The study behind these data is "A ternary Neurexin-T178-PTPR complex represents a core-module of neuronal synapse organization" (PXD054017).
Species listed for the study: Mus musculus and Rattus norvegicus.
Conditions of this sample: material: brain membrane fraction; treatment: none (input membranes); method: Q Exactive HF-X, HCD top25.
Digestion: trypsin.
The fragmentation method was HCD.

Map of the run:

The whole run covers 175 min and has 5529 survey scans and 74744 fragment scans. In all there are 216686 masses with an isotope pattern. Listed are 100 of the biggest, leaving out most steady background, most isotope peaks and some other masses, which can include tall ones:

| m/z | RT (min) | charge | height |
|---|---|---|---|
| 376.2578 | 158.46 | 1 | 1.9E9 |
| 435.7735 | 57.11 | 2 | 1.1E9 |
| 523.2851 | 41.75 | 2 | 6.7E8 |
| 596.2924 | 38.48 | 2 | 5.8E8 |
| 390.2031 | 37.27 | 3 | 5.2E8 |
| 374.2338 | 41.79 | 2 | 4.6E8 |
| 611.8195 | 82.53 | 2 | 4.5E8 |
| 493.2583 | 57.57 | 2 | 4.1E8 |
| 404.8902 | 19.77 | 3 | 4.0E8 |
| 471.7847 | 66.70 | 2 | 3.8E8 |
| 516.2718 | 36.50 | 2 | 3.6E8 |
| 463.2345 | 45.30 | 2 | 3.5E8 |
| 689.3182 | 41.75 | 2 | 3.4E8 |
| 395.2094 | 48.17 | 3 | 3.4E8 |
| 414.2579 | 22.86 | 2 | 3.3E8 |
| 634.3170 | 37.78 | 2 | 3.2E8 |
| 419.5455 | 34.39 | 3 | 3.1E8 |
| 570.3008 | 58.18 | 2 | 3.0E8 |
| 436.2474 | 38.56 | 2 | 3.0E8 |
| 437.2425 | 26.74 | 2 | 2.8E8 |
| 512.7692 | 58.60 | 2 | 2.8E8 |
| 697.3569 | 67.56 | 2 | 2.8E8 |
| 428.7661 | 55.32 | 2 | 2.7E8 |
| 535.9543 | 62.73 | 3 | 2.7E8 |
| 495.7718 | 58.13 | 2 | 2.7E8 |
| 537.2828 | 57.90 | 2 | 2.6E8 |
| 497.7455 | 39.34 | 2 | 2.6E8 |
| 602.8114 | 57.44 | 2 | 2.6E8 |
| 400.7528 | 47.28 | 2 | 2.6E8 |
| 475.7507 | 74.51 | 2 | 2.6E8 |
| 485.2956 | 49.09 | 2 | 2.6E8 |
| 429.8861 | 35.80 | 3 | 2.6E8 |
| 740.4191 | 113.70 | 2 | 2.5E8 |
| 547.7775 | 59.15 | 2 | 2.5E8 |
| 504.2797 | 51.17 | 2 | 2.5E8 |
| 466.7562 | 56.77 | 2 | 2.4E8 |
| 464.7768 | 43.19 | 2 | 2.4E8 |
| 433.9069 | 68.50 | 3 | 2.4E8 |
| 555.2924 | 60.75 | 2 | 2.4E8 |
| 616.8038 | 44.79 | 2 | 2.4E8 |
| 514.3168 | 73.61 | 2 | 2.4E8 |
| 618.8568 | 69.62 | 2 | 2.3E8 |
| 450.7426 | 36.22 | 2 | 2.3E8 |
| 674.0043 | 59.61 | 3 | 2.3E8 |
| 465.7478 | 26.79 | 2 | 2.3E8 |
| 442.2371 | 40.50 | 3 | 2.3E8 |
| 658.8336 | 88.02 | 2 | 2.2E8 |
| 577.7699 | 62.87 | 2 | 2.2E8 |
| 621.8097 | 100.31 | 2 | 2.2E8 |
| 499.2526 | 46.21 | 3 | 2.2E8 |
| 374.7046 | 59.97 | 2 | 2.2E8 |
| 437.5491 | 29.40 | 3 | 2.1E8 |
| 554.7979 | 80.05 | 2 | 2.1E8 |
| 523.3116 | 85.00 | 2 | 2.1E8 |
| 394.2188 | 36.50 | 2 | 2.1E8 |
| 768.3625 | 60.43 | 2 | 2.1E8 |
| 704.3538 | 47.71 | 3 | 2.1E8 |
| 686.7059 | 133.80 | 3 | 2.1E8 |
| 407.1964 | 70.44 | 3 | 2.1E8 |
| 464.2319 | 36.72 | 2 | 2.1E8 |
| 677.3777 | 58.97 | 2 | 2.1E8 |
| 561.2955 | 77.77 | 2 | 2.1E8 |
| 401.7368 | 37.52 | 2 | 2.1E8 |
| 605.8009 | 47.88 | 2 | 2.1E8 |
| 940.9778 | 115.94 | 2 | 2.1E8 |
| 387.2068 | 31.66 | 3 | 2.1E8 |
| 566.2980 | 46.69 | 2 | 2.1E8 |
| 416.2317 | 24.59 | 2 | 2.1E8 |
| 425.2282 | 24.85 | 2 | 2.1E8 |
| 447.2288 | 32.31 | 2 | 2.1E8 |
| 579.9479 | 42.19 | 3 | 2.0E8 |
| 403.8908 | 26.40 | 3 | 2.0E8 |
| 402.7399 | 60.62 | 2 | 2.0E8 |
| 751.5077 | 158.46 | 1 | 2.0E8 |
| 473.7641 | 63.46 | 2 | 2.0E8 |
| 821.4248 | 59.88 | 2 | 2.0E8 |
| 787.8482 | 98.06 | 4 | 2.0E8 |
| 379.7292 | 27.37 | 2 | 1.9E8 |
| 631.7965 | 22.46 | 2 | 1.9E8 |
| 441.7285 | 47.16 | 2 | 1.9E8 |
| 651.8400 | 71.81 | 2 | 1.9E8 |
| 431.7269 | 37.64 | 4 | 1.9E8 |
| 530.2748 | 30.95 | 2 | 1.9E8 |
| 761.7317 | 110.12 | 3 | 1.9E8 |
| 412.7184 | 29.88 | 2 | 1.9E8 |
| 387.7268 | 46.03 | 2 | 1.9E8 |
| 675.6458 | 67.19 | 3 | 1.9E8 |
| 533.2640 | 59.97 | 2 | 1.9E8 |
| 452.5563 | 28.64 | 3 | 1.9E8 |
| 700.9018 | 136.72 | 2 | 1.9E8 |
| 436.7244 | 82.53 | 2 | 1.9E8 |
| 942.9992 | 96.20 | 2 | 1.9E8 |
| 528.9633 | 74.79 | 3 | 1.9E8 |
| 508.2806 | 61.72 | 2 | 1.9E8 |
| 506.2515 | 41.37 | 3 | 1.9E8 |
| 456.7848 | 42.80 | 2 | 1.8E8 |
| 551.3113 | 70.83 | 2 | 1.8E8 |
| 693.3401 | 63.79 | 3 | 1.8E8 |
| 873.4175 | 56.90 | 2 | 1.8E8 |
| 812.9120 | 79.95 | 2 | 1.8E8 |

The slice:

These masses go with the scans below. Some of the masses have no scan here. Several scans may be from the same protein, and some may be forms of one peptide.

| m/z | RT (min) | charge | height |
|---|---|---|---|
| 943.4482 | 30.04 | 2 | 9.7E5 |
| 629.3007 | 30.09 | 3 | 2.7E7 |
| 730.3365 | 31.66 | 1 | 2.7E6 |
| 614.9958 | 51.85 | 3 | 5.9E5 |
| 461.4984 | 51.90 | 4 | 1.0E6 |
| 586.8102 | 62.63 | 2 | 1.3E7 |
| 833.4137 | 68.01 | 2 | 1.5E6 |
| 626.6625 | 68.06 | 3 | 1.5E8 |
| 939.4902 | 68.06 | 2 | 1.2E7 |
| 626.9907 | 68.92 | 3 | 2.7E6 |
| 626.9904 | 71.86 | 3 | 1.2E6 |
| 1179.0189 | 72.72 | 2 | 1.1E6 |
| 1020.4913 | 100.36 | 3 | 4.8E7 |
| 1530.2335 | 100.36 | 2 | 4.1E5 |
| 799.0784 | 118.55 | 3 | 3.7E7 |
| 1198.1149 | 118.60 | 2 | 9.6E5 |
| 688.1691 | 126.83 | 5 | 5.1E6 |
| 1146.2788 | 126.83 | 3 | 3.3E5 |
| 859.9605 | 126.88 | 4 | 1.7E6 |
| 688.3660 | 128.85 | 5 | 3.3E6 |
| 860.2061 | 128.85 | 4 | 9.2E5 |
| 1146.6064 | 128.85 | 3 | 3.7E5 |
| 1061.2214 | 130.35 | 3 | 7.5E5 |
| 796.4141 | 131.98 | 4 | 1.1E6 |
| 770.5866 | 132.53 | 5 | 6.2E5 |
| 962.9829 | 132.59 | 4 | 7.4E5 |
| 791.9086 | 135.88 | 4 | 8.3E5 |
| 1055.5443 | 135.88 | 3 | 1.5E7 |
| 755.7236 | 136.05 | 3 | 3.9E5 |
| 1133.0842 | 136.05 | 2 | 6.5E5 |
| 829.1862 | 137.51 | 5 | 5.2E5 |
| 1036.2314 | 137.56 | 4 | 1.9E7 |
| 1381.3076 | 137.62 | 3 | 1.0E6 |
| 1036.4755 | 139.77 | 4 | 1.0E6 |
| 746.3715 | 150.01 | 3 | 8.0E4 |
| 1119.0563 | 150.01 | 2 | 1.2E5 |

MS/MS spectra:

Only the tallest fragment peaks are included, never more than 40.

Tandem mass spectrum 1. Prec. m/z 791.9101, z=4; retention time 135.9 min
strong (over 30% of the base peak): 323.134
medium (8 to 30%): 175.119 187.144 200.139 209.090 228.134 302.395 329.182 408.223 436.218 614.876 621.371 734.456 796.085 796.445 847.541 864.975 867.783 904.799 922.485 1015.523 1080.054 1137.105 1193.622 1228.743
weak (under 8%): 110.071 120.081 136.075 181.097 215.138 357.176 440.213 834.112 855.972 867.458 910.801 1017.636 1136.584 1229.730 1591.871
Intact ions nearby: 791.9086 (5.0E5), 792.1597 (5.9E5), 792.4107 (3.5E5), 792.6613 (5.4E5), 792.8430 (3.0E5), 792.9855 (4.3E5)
Ranking:
  [-17.0265]-QPNLETINLEWDHPEHPNGILIGYILR 0.99
Ion assignments: 175.12 = y1; 621.37 = y5; 734.46 = y6; 847.54 = y7; 1017.64 = y9; 1228.74 = y11; 614.88 = y11++; 1591.87 = y14; 796.45 = y14++; 864.98 = y15++; 922.49 = y16++; 1015.52 = y17++; 1080.05 = y18++; 1136.58 = y19++; 1193.62 = y20++; 796.09 = y20+++; 867.46 = y22+++; 209.09 = b2; 323.13 = b3; 436.22 = b4; 867.78 = b23+++; 855.97 = y15-H2O++; 181.10 = a2; 408.22 = a4; 187.14 = int TI-CO; 200.14 = int NL-CO; 215.14 = int TI; 228.13 = int NL; 329.18 = int TIN; 357.18 = int NLE; 110.07 = immonium H; 136.08 = immonium Y; 1229.73 = y11 iso1

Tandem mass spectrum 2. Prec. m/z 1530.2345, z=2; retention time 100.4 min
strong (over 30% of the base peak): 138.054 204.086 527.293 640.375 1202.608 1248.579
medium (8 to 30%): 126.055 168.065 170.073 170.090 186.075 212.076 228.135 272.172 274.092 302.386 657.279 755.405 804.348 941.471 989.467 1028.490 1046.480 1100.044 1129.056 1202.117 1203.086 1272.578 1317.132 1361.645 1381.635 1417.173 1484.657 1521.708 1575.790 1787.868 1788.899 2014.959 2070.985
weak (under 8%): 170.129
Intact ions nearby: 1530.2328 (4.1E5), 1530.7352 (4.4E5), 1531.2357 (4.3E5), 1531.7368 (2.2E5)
Ranking:
  VQAENDFGKGPEPDTIIGYSGEDLPSAPR 0.98
Ion assignments: 272.17 = y2; 527.29 = y5; 640.38 = y6; 755.41 = y7; 941.47 = y9; 1028.49 = y10; 1248.58 = y12; 1361.65 = y13; 1575.79 = y15; 1787.87 = y17; 2070.99 = y20; 1100.04 = y21++; 228.14 = b2; 657.28 = b6; 804.35 = b7; 989.47 = b9; 1046.48 = b10; 1272.58 = b12; 1484.66 = b14; 2014.96 = b19-NH3; 1521.71 = parent-NH3++; 1788.90 = y17 iso1

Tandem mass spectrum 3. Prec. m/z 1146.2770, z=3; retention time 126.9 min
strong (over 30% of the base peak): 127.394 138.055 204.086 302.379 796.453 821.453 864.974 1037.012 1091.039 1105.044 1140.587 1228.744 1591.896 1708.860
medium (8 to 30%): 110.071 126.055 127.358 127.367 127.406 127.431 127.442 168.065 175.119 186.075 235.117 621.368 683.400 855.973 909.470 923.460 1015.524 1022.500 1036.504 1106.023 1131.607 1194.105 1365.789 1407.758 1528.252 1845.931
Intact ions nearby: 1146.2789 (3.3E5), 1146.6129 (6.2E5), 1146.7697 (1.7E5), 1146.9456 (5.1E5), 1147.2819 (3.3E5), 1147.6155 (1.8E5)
Relative to scan 1, this peptide measures about 272.20 Da heavier. Recurring here: scan 1's y1, y5, y11, y14, y14++, y15++ and y17++.
Ranking:
  VRQPNLETINLEWDHPEHPNGILIGYILR 0.90
Ion assignments: 175.12 = y1; 621.37 = y5; 1228.74 = y11; 1365.79 = y12; 683.40 = y12++; 1591.90 = y14; 796.45 = y14++; 864.97 = y15++; 1015.52 = y17++; 1407.76 = b12; 1708.86 = b14; 1845.93 = b15; 923.46 = b15++; 1036.50 = b17++; 1105.04 = b18++; 855.97 = y15-H2O++; 1140.59 = parent-NH3+++; 235.12 = int HP; 110.07 = immonium H; 1037.01 = b17++ iso1

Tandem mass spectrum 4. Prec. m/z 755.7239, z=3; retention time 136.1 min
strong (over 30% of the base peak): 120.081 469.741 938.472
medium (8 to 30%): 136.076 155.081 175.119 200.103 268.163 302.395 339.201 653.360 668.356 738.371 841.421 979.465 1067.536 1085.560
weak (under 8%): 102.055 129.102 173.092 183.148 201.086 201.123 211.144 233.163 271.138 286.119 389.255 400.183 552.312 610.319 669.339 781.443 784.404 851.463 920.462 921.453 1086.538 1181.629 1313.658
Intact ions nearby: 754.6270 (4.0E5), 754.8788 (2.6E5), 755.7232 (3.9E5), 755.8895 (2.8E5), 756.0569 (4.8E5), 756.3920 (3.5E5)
Ranking:
  AQAQ[+0.9840]PIQLTDLFPGMTYTLR 0.90
Ion assignments: 175.12 = y1; 389.26 = y3; 552.31 = y4; 653.36 = y5; 784.40 = y6; 841.42 = y7; 938.47 = y8; 469.74 = y8++; 1085.56 = y9; 1313.66 = y11; 200.10 = b2; 271.14 = b3; 400.18 = b4; 610.32 = b6; 738.37 = b7; 851.46 = b8; 1067.54 = b10; 920.46 = y8-H2O; 921.45 = y8-NH3; 155.08 = int PG; 173.09 = int AQ[+0.9840]-CO; 183.15 = int PI-CO; 201.09 = int AQ[+0.9840]; 211.14 = int PI; 286.12 = int PGM; 339.20 = int PIQ; 668.36 = int PIQLTD; 120.08 = immonium F; 136.08 = immonium Y

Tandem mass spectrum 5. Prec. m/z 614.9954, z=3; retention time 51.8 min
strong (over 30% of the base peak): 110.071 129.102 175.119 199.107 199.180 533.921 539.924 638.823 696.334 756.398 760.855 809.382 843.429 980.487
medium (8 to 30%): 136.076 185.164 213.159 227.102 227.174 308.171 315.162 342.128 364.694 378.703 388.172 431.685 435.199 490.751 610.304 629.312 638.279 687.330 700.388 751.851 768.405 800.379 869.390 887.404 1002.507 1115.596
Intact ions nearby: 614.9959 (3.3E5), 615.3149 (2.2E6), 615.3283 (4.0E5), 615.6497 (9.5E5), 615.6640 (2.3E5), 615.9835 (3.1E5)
Ranking:
  VAHPSHVLSSQQFLHR 0.90
Ion assignments: 175.12 = y1; 700.39 = y5; 1002.51 = y8; 1115.60 = y9; 768.41 = y13++; 308.17 = b3; 629.31 = b6; 315.16 = b6++; 364.69 = b7++; 110.07 = immonium H

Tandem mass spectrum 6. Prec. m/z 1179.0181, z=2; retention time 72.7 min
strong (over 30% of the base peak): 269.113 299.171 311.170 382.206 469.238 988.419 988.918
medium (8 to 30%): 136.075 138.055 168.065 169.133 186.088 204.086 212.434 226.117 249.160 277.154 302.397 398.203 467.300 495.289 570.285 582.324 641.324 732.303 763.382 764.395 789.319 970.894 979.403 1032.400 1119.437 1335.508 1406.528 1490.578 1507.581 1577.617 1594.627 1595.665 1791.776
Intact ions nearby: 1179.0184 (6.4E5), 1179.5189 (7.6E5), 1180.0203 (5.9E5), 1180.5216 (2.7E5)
Ranking:
  DKEETEGNESSEATSPVNAIYS 0.90
Ion assignments: 269.11 = y2; 382.21 = y3; 763.38 = y7; 732.30 = b6; 789.32 = b7; 1032.40 = b9; 1119.44 = b10; 1335.51 = b12; 1406.53 = b13; 1507.58 = b14; 1594.63 = b15; 988.42 = b19++; 226.12 = b2-H2O; 1490.58 = b14-NH3; 1577.62 = b15-NH3; 979.40 = b19-H2O++; 186.09 = int NA; 249.16 = int IY-CO; 277.15 = int IY; 299.17 = int NAI; 311.17 = int PVN; 398.20 = int SPVN; 495.29 = int PVNAI; 136.08 = immonium Y; 764.40 = y7 iso1; 988.92 = b19++ iso1

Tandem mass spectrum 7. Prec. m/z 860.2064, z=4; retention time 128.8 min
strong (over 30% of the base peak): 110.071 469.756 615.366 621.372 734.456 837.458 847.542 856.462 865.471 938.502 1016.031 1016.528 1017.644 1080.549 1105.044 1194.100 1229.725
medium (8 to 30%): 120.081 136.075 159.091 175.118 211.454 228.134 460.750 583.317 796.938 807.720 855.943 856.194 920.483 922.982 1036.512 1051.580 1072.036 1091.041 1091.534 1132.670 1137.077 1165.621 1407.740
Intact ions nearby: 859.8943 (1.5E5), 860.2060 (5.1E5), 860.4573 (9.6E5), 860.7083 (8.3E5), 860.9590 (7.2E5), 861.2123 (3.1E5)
Compared with scan 3, the neutral mass is about 0.99 Da heavier. Shared peaks include that scan's b12, b17++, b18++, y1 and y5. Moved by the same mass, divided by the ion's charge: scan 3's y11 to 1229.73, y14++ to 796.94, y15++ to 865.47, y17++ to 1016.03.
Ranking:
  VRQPNLETINLEWDHPEHPN[+0.9840]GILIGYILR 0.99
Ion assignments: 175.12 = y1; 621.37 = y5; 734.46 = y6; 847.54 = y7; 1017.64 = y9; 1132.67 = y10; 1229.73 = y11; 615.37 = y11++; 796.94 = y14++; 865.47 = y15++; 922.98 = y16++; 1016.03 = y17++; 1080.55 = y18++; 1137.08 = y19++; 1194.10 = y20++; 837.46 = b7; 938.50 = b8; 469.76 = b8++; 1051.58 = b9; 1165.62 = b10; 583.32 = b10++; 1407.74 = b12; 1036.51 = b17++; 1105.04 = b18++; 807.72 = b20+++; 856.46 = y15-H2O++; 1072.04 = y18-NH3++; 120.08 = b2-NH3++; 920.48 = b8-H2O; 460.75 = b8-H2O++; 855.94 = parent-NH3++++; 228.13 = int NL; 110.07 = immonium H; 136.08 = immonium Y; 159.09 = immonium W; 856.19 = parent-NH3++++ iso1; 1016.53 = y17++ iso1

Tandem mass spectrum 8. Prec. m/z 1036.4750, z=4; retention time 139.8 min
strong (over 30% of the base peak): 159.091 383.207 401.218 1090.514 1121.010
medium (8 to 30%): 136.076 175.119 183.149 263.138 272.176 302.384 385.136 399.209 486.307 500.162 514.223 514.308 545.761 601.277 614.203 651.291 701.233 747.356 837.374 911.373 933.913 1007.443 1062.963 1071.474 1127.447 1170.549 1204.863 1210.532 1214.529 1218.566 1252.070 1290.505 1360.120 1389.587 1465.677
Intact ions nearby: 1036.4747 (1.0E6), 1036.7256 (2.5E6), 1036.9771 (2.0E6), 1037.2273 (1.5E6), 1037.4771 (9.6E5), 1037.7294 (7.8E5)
Ranking:
  LTWIPGDDNN[+0.9840]SPITDYVVQFEEDQFQPGVWHDHSR 0.45
  LTWIPGDDN[+0.9840]NSPITDYVVQFEEDQFQPGVWHDHSR 0.45
Localization is not certain.
Ion assignments under the best match: 175.12 = y1; 399.21 = y3; 651.29 = y5; 837.37 = y6; 1090.51 = y9; 545.76 = y9++; 1218.57 = y10; 747.36 = y12++; 933.91 = y15++; 1007.44 = y16++; 1071.47 = y17++; 1121.01 = y18++; 1170.55 = y19++; 1252.07 = y20++; 1360.12 = y22++; 1210.53 = y31+++; 401.22 = b3; 514.31 = b4; 1214.53 = b11; 601.28 = y10-NH3++; 1062.96 = y17-NH3++; 383.21 = b3-H2O; 486.31 = a4; 263.14 = int YV; 385.14 = int PGDD; 614.20 = int PGDDNN[+0.9840]; 136.08 = immonium Y; 159.09 = immonium W

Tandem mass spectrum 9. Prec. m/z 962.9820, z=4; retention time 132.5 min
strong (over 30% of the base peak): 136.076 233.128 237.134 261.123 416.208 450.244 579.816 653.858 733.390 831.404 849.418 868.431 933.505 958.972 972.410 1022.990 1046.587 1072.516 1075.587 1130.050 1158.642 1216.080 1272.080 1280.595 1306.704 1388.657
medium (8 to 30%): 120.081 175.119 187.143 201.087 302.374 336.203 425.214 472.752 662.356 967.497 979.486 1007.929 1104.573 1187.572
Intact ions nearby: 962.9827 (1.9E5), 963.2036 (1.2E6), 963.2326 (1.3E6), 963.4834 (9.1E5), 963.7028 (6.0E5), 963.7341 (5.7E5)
Ranking:
  VHVNPSQSLLTLEGDDVETFNHALQHVAYMNTLR 0.90
Ion assignments: 175.12 = y1; 868.43 = y7; 967.50 = y8; 1104.57 = y9; 1022.99 = y17++; 1130.05 = y19++; 1187.57 = y20++; 1216.08 = y21++; 1280.60 = y22++; 237.13 = b2; 336.20 = b3; 450.24 = b4; 849.42 = b8; 425.21 = b8++; 1075.59 = b10; 1272.08 = y22-NH3++; 831.40 = b8-H2O; 416.21 = b8-H2O++; 472.75 = b9-H2O++; 579.82 = b11-H2O++; 958.97 = b18-NH3++; 120.08 = immonium F; 136.08 = immonium Y

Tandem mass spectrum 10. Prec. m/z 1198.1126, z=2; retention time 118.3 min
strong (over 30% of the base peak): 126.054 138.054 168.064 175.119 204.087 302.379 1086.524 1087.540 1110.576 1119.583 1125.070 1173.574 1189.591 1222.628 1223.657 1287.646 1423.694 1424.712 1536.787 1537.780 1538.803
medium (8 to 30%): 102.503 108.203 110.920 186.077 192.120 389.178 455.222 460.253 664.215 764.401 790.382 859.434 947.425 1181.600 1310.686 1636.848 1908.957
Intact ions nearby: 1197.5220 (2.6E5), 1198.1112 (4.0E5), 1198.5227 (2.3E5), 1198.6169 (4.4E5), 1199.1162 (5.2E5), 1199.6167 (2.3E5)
Ranking:
  FPGSVNSAVLHLSPYVNYQFR 0.90
Ion assignments: 175.12 = y1; 1086.52 = y8; 1173.57 = y9; 1423.69 = y11; 1536.79 = y12; 389.18 = b4; 859.43 = b9; 1222.63 = b12; 1189.59 = parent-NH3++; 455.22 = int PGSVN; 1424.71 = y11 iso1

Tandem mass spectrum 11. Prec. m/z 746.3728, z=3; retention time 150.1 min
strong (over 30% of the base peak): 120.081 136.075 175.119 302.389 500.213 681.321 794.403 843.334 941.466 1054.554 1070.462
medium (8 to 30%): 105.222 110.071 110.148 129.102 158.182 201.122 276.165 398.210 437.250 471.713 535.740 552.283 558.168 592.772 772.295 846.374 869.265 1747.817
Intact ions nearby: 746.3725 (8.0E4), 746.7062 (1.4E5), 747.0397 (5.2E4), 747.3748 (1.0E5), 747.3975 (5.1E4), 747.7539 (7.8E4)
Ranking:
  MPEMPADAVGALLFLEDYVR 0.99
Ion assignments: 175.12 = y1; 437.25 = y3; 681.32 = y5; 794.40 = y6; 941.47 = y7; 1054.55 = y8; 772.30 = b7; 843.33 = b8; 1070.46 = b11; 120.08 = immonium F; 136.08 = immonium Y

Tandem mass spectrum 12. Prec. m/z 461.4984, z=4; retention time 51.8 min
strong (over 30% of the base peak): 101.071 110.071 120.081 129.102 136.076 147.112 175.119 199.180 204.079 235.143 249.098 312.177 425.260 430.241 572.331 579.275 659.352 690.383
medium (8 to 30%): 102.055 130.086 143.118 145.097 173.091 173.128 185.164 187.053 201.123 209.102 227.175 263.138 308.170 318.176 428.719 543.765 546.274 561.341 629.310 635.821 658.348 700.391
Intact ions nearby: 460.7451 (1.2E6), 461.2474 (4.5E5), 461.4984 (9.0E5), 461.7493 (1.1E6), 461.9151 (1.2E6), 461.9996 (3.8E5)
Same neutral mass as scan 5, at another charge and at about the same time. The peaks in common include scan 5's b3, b6, y1 and y5.
Ranking:
  VAHPSHVLSSQQFLHR 0.90
Ion assignments: 175.12 = y1; 312.18 = y2; 425.26 = y3; 572.33 = y4; 700.39 = y5; 308.17 = b3; 629.31 = b6; 143.12 = a2; 101.07 = immonium Q; 110.07 = immonium H; 120.08 = immonium F

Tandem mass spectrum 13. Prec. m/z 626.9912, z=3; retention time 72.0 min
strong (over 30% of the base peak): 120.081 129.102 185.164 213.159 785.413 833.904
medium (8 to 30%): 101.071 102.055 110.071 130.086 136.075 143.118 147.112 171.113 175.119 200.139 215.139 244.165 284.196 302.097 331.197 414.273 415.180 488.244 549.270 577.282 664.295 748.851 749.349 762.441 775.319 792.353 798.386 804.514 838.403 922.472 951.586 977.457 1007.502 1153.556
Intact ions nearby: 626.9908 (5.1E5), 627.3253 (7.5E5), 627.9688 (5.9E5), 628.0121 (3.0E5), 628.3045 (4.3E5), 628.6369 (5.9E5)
Ranking:
  VIAVN[+0.9840]EVGSSHPSLPSER 0.40
Ion assignments: 175.12 = y1; 488.24 = y4; 785.41 = y7; 922.47 = y8; 1153.56 = y11; 577.28 = y11++; 748.85 = y14++; 798.39 = y15++; 833.90 = y16++; 213.16 = b2; 284.20 = b3; 185.16 = a2; 143.12 = int AV-CO; 171.11 = int AV; 415.18 = int AVN[+0.9840]E; 102.06 = immonium E; 110.07 = immonium H; 749.35 = y14++ iso1

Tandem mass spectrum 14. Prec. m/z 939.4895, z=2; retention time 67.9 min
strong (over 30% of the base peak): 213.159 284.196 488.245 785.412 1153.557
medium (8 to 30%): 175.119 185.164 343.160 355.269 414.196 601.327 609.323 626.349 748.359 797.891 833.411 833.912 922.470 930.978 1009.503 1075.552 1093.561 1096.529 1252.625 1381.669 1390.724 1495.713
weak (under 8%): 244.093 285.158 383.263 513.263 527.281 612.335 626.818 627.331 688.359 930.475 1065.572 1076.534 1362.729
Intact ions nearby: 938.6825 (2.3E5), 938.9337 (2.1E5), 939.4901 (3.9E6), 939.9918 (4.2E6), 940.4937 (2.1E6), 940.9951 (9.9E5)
Ranking:
  VIAVNEVGSSHPSLPSER 0.99
Ion assignments: 175.12 = y1; 488.25 = y4; 601.33 = y5; 688.36 = y6; 785.41 = y7; 922.47 = y8; 1009.50 = y9; 1096.53 = y10; 1153.56 = y11; 1252.63 = y12; 626.82 = y12++; 1381.67 = y13; 1495.71 = y14; 748.36 = y14++; 797.89 = y15++; 833.41 = y16++; 213.16 = b2; 284.20 = b3; 383.26 = b4; 626.35 = b6; 1093.56 = b11; 1390.72 = b14; 609.32 = b6-NH3; 1075.55 = b11-H2O; 1076.53 = b11-NH3; 185.16 = a2; 355.27 = a4; 1065.57 = a11; 1362.73 = a14; 930.48 = parent-H2O++; 930.98 = parent-NH3++; 244.09 = int NE; 285.16 = int AVN; 343.16 = int VNE; 414.20 = int AVNE; 627.33 = y12++ iso1; 833.91 = y16++ iso1

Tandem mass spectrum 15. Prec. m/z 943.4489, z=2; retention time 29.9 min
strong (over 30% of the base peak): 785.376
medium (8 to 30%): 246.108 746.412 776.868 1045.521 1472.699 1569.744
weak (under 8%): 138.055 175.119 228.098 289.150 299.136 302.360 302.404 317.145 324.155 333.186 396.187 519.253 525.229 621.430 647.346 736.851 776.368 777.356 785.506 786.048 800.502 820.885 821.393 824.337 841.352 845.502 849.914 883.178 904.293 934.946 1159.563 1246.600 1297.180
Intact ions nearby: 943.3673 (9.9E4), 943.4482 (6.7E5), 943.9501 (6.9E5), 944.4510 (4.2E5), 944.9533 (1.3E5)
Ranking:
  TSGAPPESNPSDVKGEGTR 0.99
Ion assignments: 175.12 = y1; 333.19 = y3; 519.25 = y5; 647.35 = y6; 746.41 = y7; 1045.52 = y10; 1159.56 = y11; 1246.60 = y12; 1472.70 = y14; 736.85 = y14++; 1569.74 = y15; 785.38 = y15++; 820.89 = y16++; 246.11 = b3; 317.15 = b4; 841.35 = b9; 777.36 = b16++; 776.37 = y15-H2O++; 776.87 = y15-NH3++; 228.10 = b3-H2O; 299.14 = b4-H2O; 396.19 = b5-H2O; 824.34 = b9-NH3; 289.15 = a4; 934.95 = parent-NH3++; 324.16 = int PPE; 525.23 = int PPESN; 821.39 = y16++ iso1

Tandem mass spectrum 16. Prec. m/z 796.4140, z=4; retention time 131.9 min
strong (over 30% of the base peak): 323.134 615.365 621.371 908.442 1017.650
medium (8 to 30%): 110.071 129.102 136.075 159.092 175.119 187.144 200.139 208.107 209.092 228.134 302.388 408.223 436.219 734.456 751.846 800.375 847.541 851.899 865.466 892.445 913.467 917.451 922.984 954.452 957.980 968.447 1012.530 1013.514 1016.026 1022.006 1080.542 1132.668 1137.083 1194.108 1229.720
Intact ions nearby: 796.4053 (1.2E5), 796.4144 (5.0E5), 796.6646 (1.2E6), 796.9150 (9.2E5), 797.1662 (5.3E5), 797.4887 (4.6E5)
Relative to scan 7, the neutral mass is about 255.17 Da lighter. Recurring here: that scan's y11, y11++, y15++, y16++, y17++, y18++, y19++ and y20++.
Ranking:
  QPNLETINLEWDHPEHPN[+0.9840]GILIGYILR 0.98
Ion assignments: 175.12 = y1; 621.37 = y5; 734.46 = y6; 847.54 = y7; 1017.65 = y9; 1132.67 = y10; 1229.72 = y11; 615.37 = y11++; 865.47 = y15++; 922.98 = y16++; 1016.03 = y17++; 1080.54 = y18++; 1137.08 = y19++; 1194.11 = y20++; 208.11 = b2-H2O; 209.09 = b2-NH3; 323.13 = b3-NH3; 436.22 = b4-NH3; 892.45 = b8-H2O; 968.45 = b16-H2O++; 200.14 = int NL-CO; 228.13 = int NL; 110.07 = immonium H; 136.08 = immonium Y; 159.09 = immonium W

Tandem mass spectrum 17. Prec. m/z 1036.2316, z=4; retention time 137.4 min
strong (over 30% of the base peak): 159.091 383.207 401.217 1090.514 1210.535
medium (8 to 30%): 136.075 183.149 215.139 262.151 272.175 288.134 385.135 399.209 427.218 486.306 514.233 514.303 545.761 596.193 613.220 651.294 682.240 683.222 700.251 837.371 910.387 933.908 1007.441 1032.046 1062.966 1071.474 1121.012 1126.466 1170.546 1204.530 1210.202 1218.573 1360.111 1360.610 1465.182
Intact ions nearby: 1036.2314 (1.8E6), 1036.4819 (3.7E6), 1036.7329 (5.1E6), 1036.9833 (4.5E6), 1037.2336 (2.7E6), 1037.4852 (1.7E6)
Ranking:
  LTWIPGDDNNSPITDYVVQFEEDQFQPGVWHDHSR 0.99
Ion assignments: 262.15 = y2; 399.21 = y3; 514.23 = y4; 651.29 = y5; 837.37 = y6; 1090.51 = y9; 545.76 = y9++; 1218.57 = y10; 933.91 = y15++; 1007.44 = y16++; 1071.47 = y17++; 1121.01 = y18++; 1170.55 = y19++; 1360.11 = y22++; 1465.18 = y24++; 1210.20 = y31+++; 215.14 = b2; 401.22 = b3; 514.30 = b4; 1062.97 = y17-NH3++; 383.21 = b3-H2O; 486.31 = a4; 288.13 = int TW; 385.14 = int PGDD; 427.22 = int PITD; 613.22 = int PGDDNN; 136.08 = immonium Y; 159.09 = immonium W; 1210.54 = y31+++ iso1; 1360.61 = y22++ iso1

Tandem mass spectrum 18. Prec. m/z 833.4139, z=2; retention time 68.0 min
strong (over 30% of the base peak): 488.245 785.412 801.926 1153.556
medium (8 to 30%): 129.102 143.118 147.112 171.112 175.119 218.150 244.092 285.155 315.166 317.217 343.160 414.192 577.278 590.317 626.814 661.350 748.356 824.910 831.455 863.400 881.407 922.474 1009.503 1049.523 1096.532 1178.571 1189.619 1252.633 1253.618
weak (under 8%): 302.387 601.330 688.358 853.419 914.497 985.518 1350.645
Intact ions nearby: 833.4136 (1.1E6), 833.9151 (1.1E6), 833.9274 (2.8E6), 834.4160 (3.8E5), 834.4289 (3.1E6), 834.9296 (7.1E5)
Against scan 14, the neutral mass is about 212.15 Da lighter. Recurring here: that scan's y7, y8, y9, y10, y11, y12, y12++ and y14++. Moved by the same mass: that scan's b4 to 171.11 (b2 here), b6 to 414.19 (b4 here), b11 to 881.41 (b9 here), b14 to 1178.57 (b12 here).
Ranking:
  AVNEVGSSHPSLPSER 0.99
Ion assignments: 175.12 = y1; 488.25 = y4; 601.33 = y5; 688.36 = y6; 785.41 = y7; 922.47 = y8; 1009.50 = y9; 1096.53 = y10; 1153.56 = y11; 577.28 = y11++; 1252.63 = y12; 626.81 = y12++; 748.36 = y14++; 171.11 = b2; 285.16 = b3; 414.19 = b4; 881.41 = b9; 1178.57 = b12; 863.40 = b9-H2O; 143.12 = a2; 853.42 = a9; 244.09 = int NE; 343.16 = int VNE; 1253.62 = y12 iso1

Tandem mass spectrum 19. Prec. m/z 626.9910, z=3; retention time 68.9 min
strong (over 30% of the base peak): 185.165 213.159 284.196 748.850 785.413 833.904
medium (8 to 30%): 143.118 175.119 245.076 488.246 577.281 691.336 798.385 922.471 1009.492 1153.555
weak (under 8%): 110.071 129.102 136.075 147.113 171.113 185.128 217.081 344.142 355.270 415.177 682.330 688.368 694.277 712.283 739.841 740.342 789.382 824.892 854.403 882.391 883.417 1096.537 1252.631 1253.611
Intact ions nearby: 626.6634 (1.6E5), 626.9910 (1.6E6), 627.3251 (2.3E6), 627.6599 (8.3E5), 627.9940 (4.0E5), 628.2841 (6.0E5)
Ranking:
  VIAVN[+0.9840]EVGSSHPSLPSER 0.40
Ion assignments: 175.12 = y1; 488.25 = y4; 785.41 = y7; 922.47 = y8; 1096.54 = y10; 1153.56 = y11; 577.28 = y11++; 1252.63 = y12; 691.34 = y13++; 748.85 = y14++; 798.39 = y15++; 833.90 = y16++; 213.16 = b2; 284.20 = b3; 682.33 = y13-H2O++; 739.84 = y14-H2O++; 740.34 = y14-NH3++; 789.38 = y15-H2O++; 824.89 = y16-H2O++; 185.17 = a2; 143.12 = int AV-CO; 171.11 = int AV; 185.13 = int IA; 217.08 = int SE; 245.08 = int N[+0.9840]E; 344.14 = int VN[+0.9840]E; 415.18 = int AVN[+0.9840]E; 110.07 = immonium H

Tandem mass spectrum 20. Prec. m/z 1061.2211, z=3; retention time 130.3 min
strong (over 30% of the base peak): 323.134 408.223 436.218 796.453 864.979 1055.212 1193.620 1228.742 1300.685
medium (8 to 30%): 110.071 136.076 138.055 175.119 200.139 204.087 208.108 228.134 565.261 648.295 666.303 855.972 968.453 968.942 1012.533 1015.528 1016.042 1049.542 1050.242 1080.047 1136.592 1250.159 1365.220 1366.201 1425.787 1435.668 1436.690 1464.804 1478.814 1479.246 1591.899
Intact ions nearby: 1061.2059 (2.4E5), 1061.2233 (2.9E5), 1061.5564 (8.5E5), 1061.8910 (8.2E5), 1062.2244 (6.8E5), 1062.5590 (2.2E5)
Relative to scan 16, this peptide measures about 0.99 Da lighter. Recurring here: that scan's y1. Shifted by that mass, divided by the ion's charge: scan 16's y11 to 1228.74, y15++ to 864.98, y17++ to 1015.53, y18++ to 1080.05, y19++ to 1136.59.
Ranking:
  QPNLETINLEWDHPEHPNGILIGYILR 0.90
Ion assignments: 175.12 = y1; 1228.74 = y11; 1591.90 = y14; 796.45 = y14++; 864.98 = y15++; 1015.53 = y17++; 1080.05 = y18++; 1136.59 = y19++; 1193.62 = y20++; 1250.16 = y21++; 1300.69 = y22++; 1365.22 = y23++; 855.97 = y15-H2O++; 208.11 = b2-H2O; 323.13 = b3-NH3; 436.22 = b4-NH3; 565.26 = b5-NH3; 666.30 = b6-NH3; 968.45 = b16-H2O++; 968.94 = b16-NH3++; 1055.21 = parent-H2O+++; 200.14 = int NL-CO; 228.13 = int NL; 110.07 = immonium H; 136.08 = immonium Y; 1016.04 = y17++ iso1

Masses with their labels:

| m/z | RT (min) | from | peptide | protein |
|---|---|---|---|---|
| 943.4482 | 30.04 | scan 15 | TSGAPPESNPSDVKGEGTR | Nfasc |
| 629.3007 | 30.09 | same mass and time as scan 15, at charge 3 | TSGAPPESNPSDVKGEGTR | Nfasc |
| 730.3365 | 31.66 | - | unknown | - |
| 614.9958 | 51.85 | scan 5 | VAHPSHVLSSQQFLHR | Clstn3 |
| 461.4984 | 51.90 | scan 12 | VAHPSHVLSSQQFLHR | Clstn3 |
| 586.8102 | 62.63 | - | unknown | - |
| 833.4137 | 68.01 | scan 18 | AVNEVGSSHPSLPSER | Nfasc |
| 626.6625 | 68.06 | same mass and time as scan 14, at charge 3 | VIAVNEVGSSHPSLPSER | Nfasc |
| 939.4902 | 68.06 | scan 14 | VIAVNEVGSSHPSLPSER | Nfasc |
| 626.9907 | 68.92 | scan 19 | VIAVN[+0.9840]EVGSSHPSLPSER (only a guess) | Nfasc, if the peptide is right |
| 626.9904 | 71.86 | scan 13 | VIAVN[+0.9840]EVGSSHPSLPSER (only a guess) | Nfasc, if the peptide is right |
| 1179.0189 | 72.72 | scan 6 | DKEETEGNESSEATSPVNAIYS | Nfasc |
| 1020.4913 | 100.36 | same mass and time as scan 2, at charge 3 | VQAENDFGKGPEPDTIIGYSGEDLPSAPR | Nfasc |
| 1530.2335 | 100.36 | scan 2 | VQAENDFGKGPEPDTIIGYSGEDLPSAPR | Nfasc |
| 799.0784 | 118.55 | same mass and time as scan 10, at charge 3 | FPGSVNSAVLHLSPYVNYQFR | Nfasc |
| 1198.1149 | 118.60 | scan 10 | FPGSVNSAVLHLSPYVNYQFR | Nfasc |
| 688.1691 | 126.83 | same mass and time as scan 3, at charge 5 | VRQPNLETINLEWDHPEHPNGILIGYILR | Nfasc |
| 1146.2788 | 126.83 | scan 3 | VRQPNLETINLEWDHPEHPNGILIGYILR | Nfasc |
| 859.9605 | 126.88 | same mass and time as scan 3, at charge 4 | VRQPNLETINLEWDHPEHPNGILIGYILR | Nfasc |
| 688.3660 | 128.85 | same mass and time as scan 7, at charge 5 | VRQPNLETINLEWDHPEHPN[+0.9840]GILIGYILR | Nfasc |
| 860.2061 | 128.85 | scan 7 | VRQPNLETINLEWDHPEHPN[+0.9840]GILIGYILR | Nfasc |
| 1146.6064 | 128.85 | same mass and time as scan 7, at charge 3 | VRQPNLETINLEWDHPEHPN[+0.9840]GILIGYILR | Nfasc |
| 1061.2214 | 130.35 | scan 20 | QPNLETINLEWDHPEHPNGILIGYILR | Nfasc |
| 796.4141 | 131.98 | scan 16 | QPNLETINLEWDHPEHPN[+0.9840]GILIGYILR | Nfasc |
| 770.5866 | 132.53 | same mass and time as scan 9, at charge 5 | VHVNPSQSLLTLEGDDVETFNHALQHVAYMNTLR | Clstn3 |
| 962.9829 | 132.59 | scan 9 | VHVNPSQSLLTLEGDDVETFNHALQHVAYMNTLR | Clstn3 |
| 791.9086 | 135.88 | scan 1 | [-17.0265]-QPNLETINLEWDHPEHPNGILIGYILR | Nfasc |
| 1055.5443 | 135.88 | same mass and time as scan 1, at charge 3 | [-17.0265]-QPNLETINLEWDHPEHPNGILIGYILR | Nfasc |
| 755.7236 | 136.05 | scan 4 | AQAQ[+0.9840]PIQLTDLFPGMTYTLR | Nfasc |
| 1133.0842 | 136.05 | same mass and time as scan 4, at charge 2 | AQAQ[+0.9840]PIQLTDLFPGMTYTLR | Nfasc |
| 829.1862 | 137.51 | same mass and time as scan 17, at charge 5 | LTWIPGDDNNSPITDYVVQFEEDQFQPGVWHDHSR | Nfasc |
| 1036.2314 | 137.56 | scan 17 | LTWIPGDDNNSPITDYVVQFEEDQFQPGVWHDHSR | Nfasc |
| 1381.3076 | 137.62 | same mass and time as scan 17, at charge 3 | LTWIPGDDNNSPITDYVVQFEEDQFQPGVWHDHSR | Nfasc |
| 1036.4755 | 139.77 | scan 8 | LTWIPGDDNN[+0.9840]SPITDYVVQFEEDQFQPGVWHDHSR (site uncertain) | Nfasc |
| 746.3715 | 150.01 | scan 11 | MPEMPADAVGALLFLEDYVR | Washc5 |
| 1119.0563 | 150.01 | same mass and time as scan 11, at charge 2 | MPEMPADAVGALLFLEDYVR | Washc5 |

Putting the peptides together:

- Scans 1, 2, 3, 4, 6, 7, 8, 10, 14, 15, 16, 17, 18 and 20: 10 peptides of Neurofascin (Nfasc, Q810U3). These scans cover residues 646-719, 722-740, 801-829, 833-861, 1057-1076 and 1217-1238 of its 1240 residues. Scans 13 and 19 may belong here too.
- Scans 5, 9 and 12: 2 peptides of Calsyntenin-3 (Clstn3, Q99JH7). These scans cover residues 567-600 and 807-822 of its 956 residues.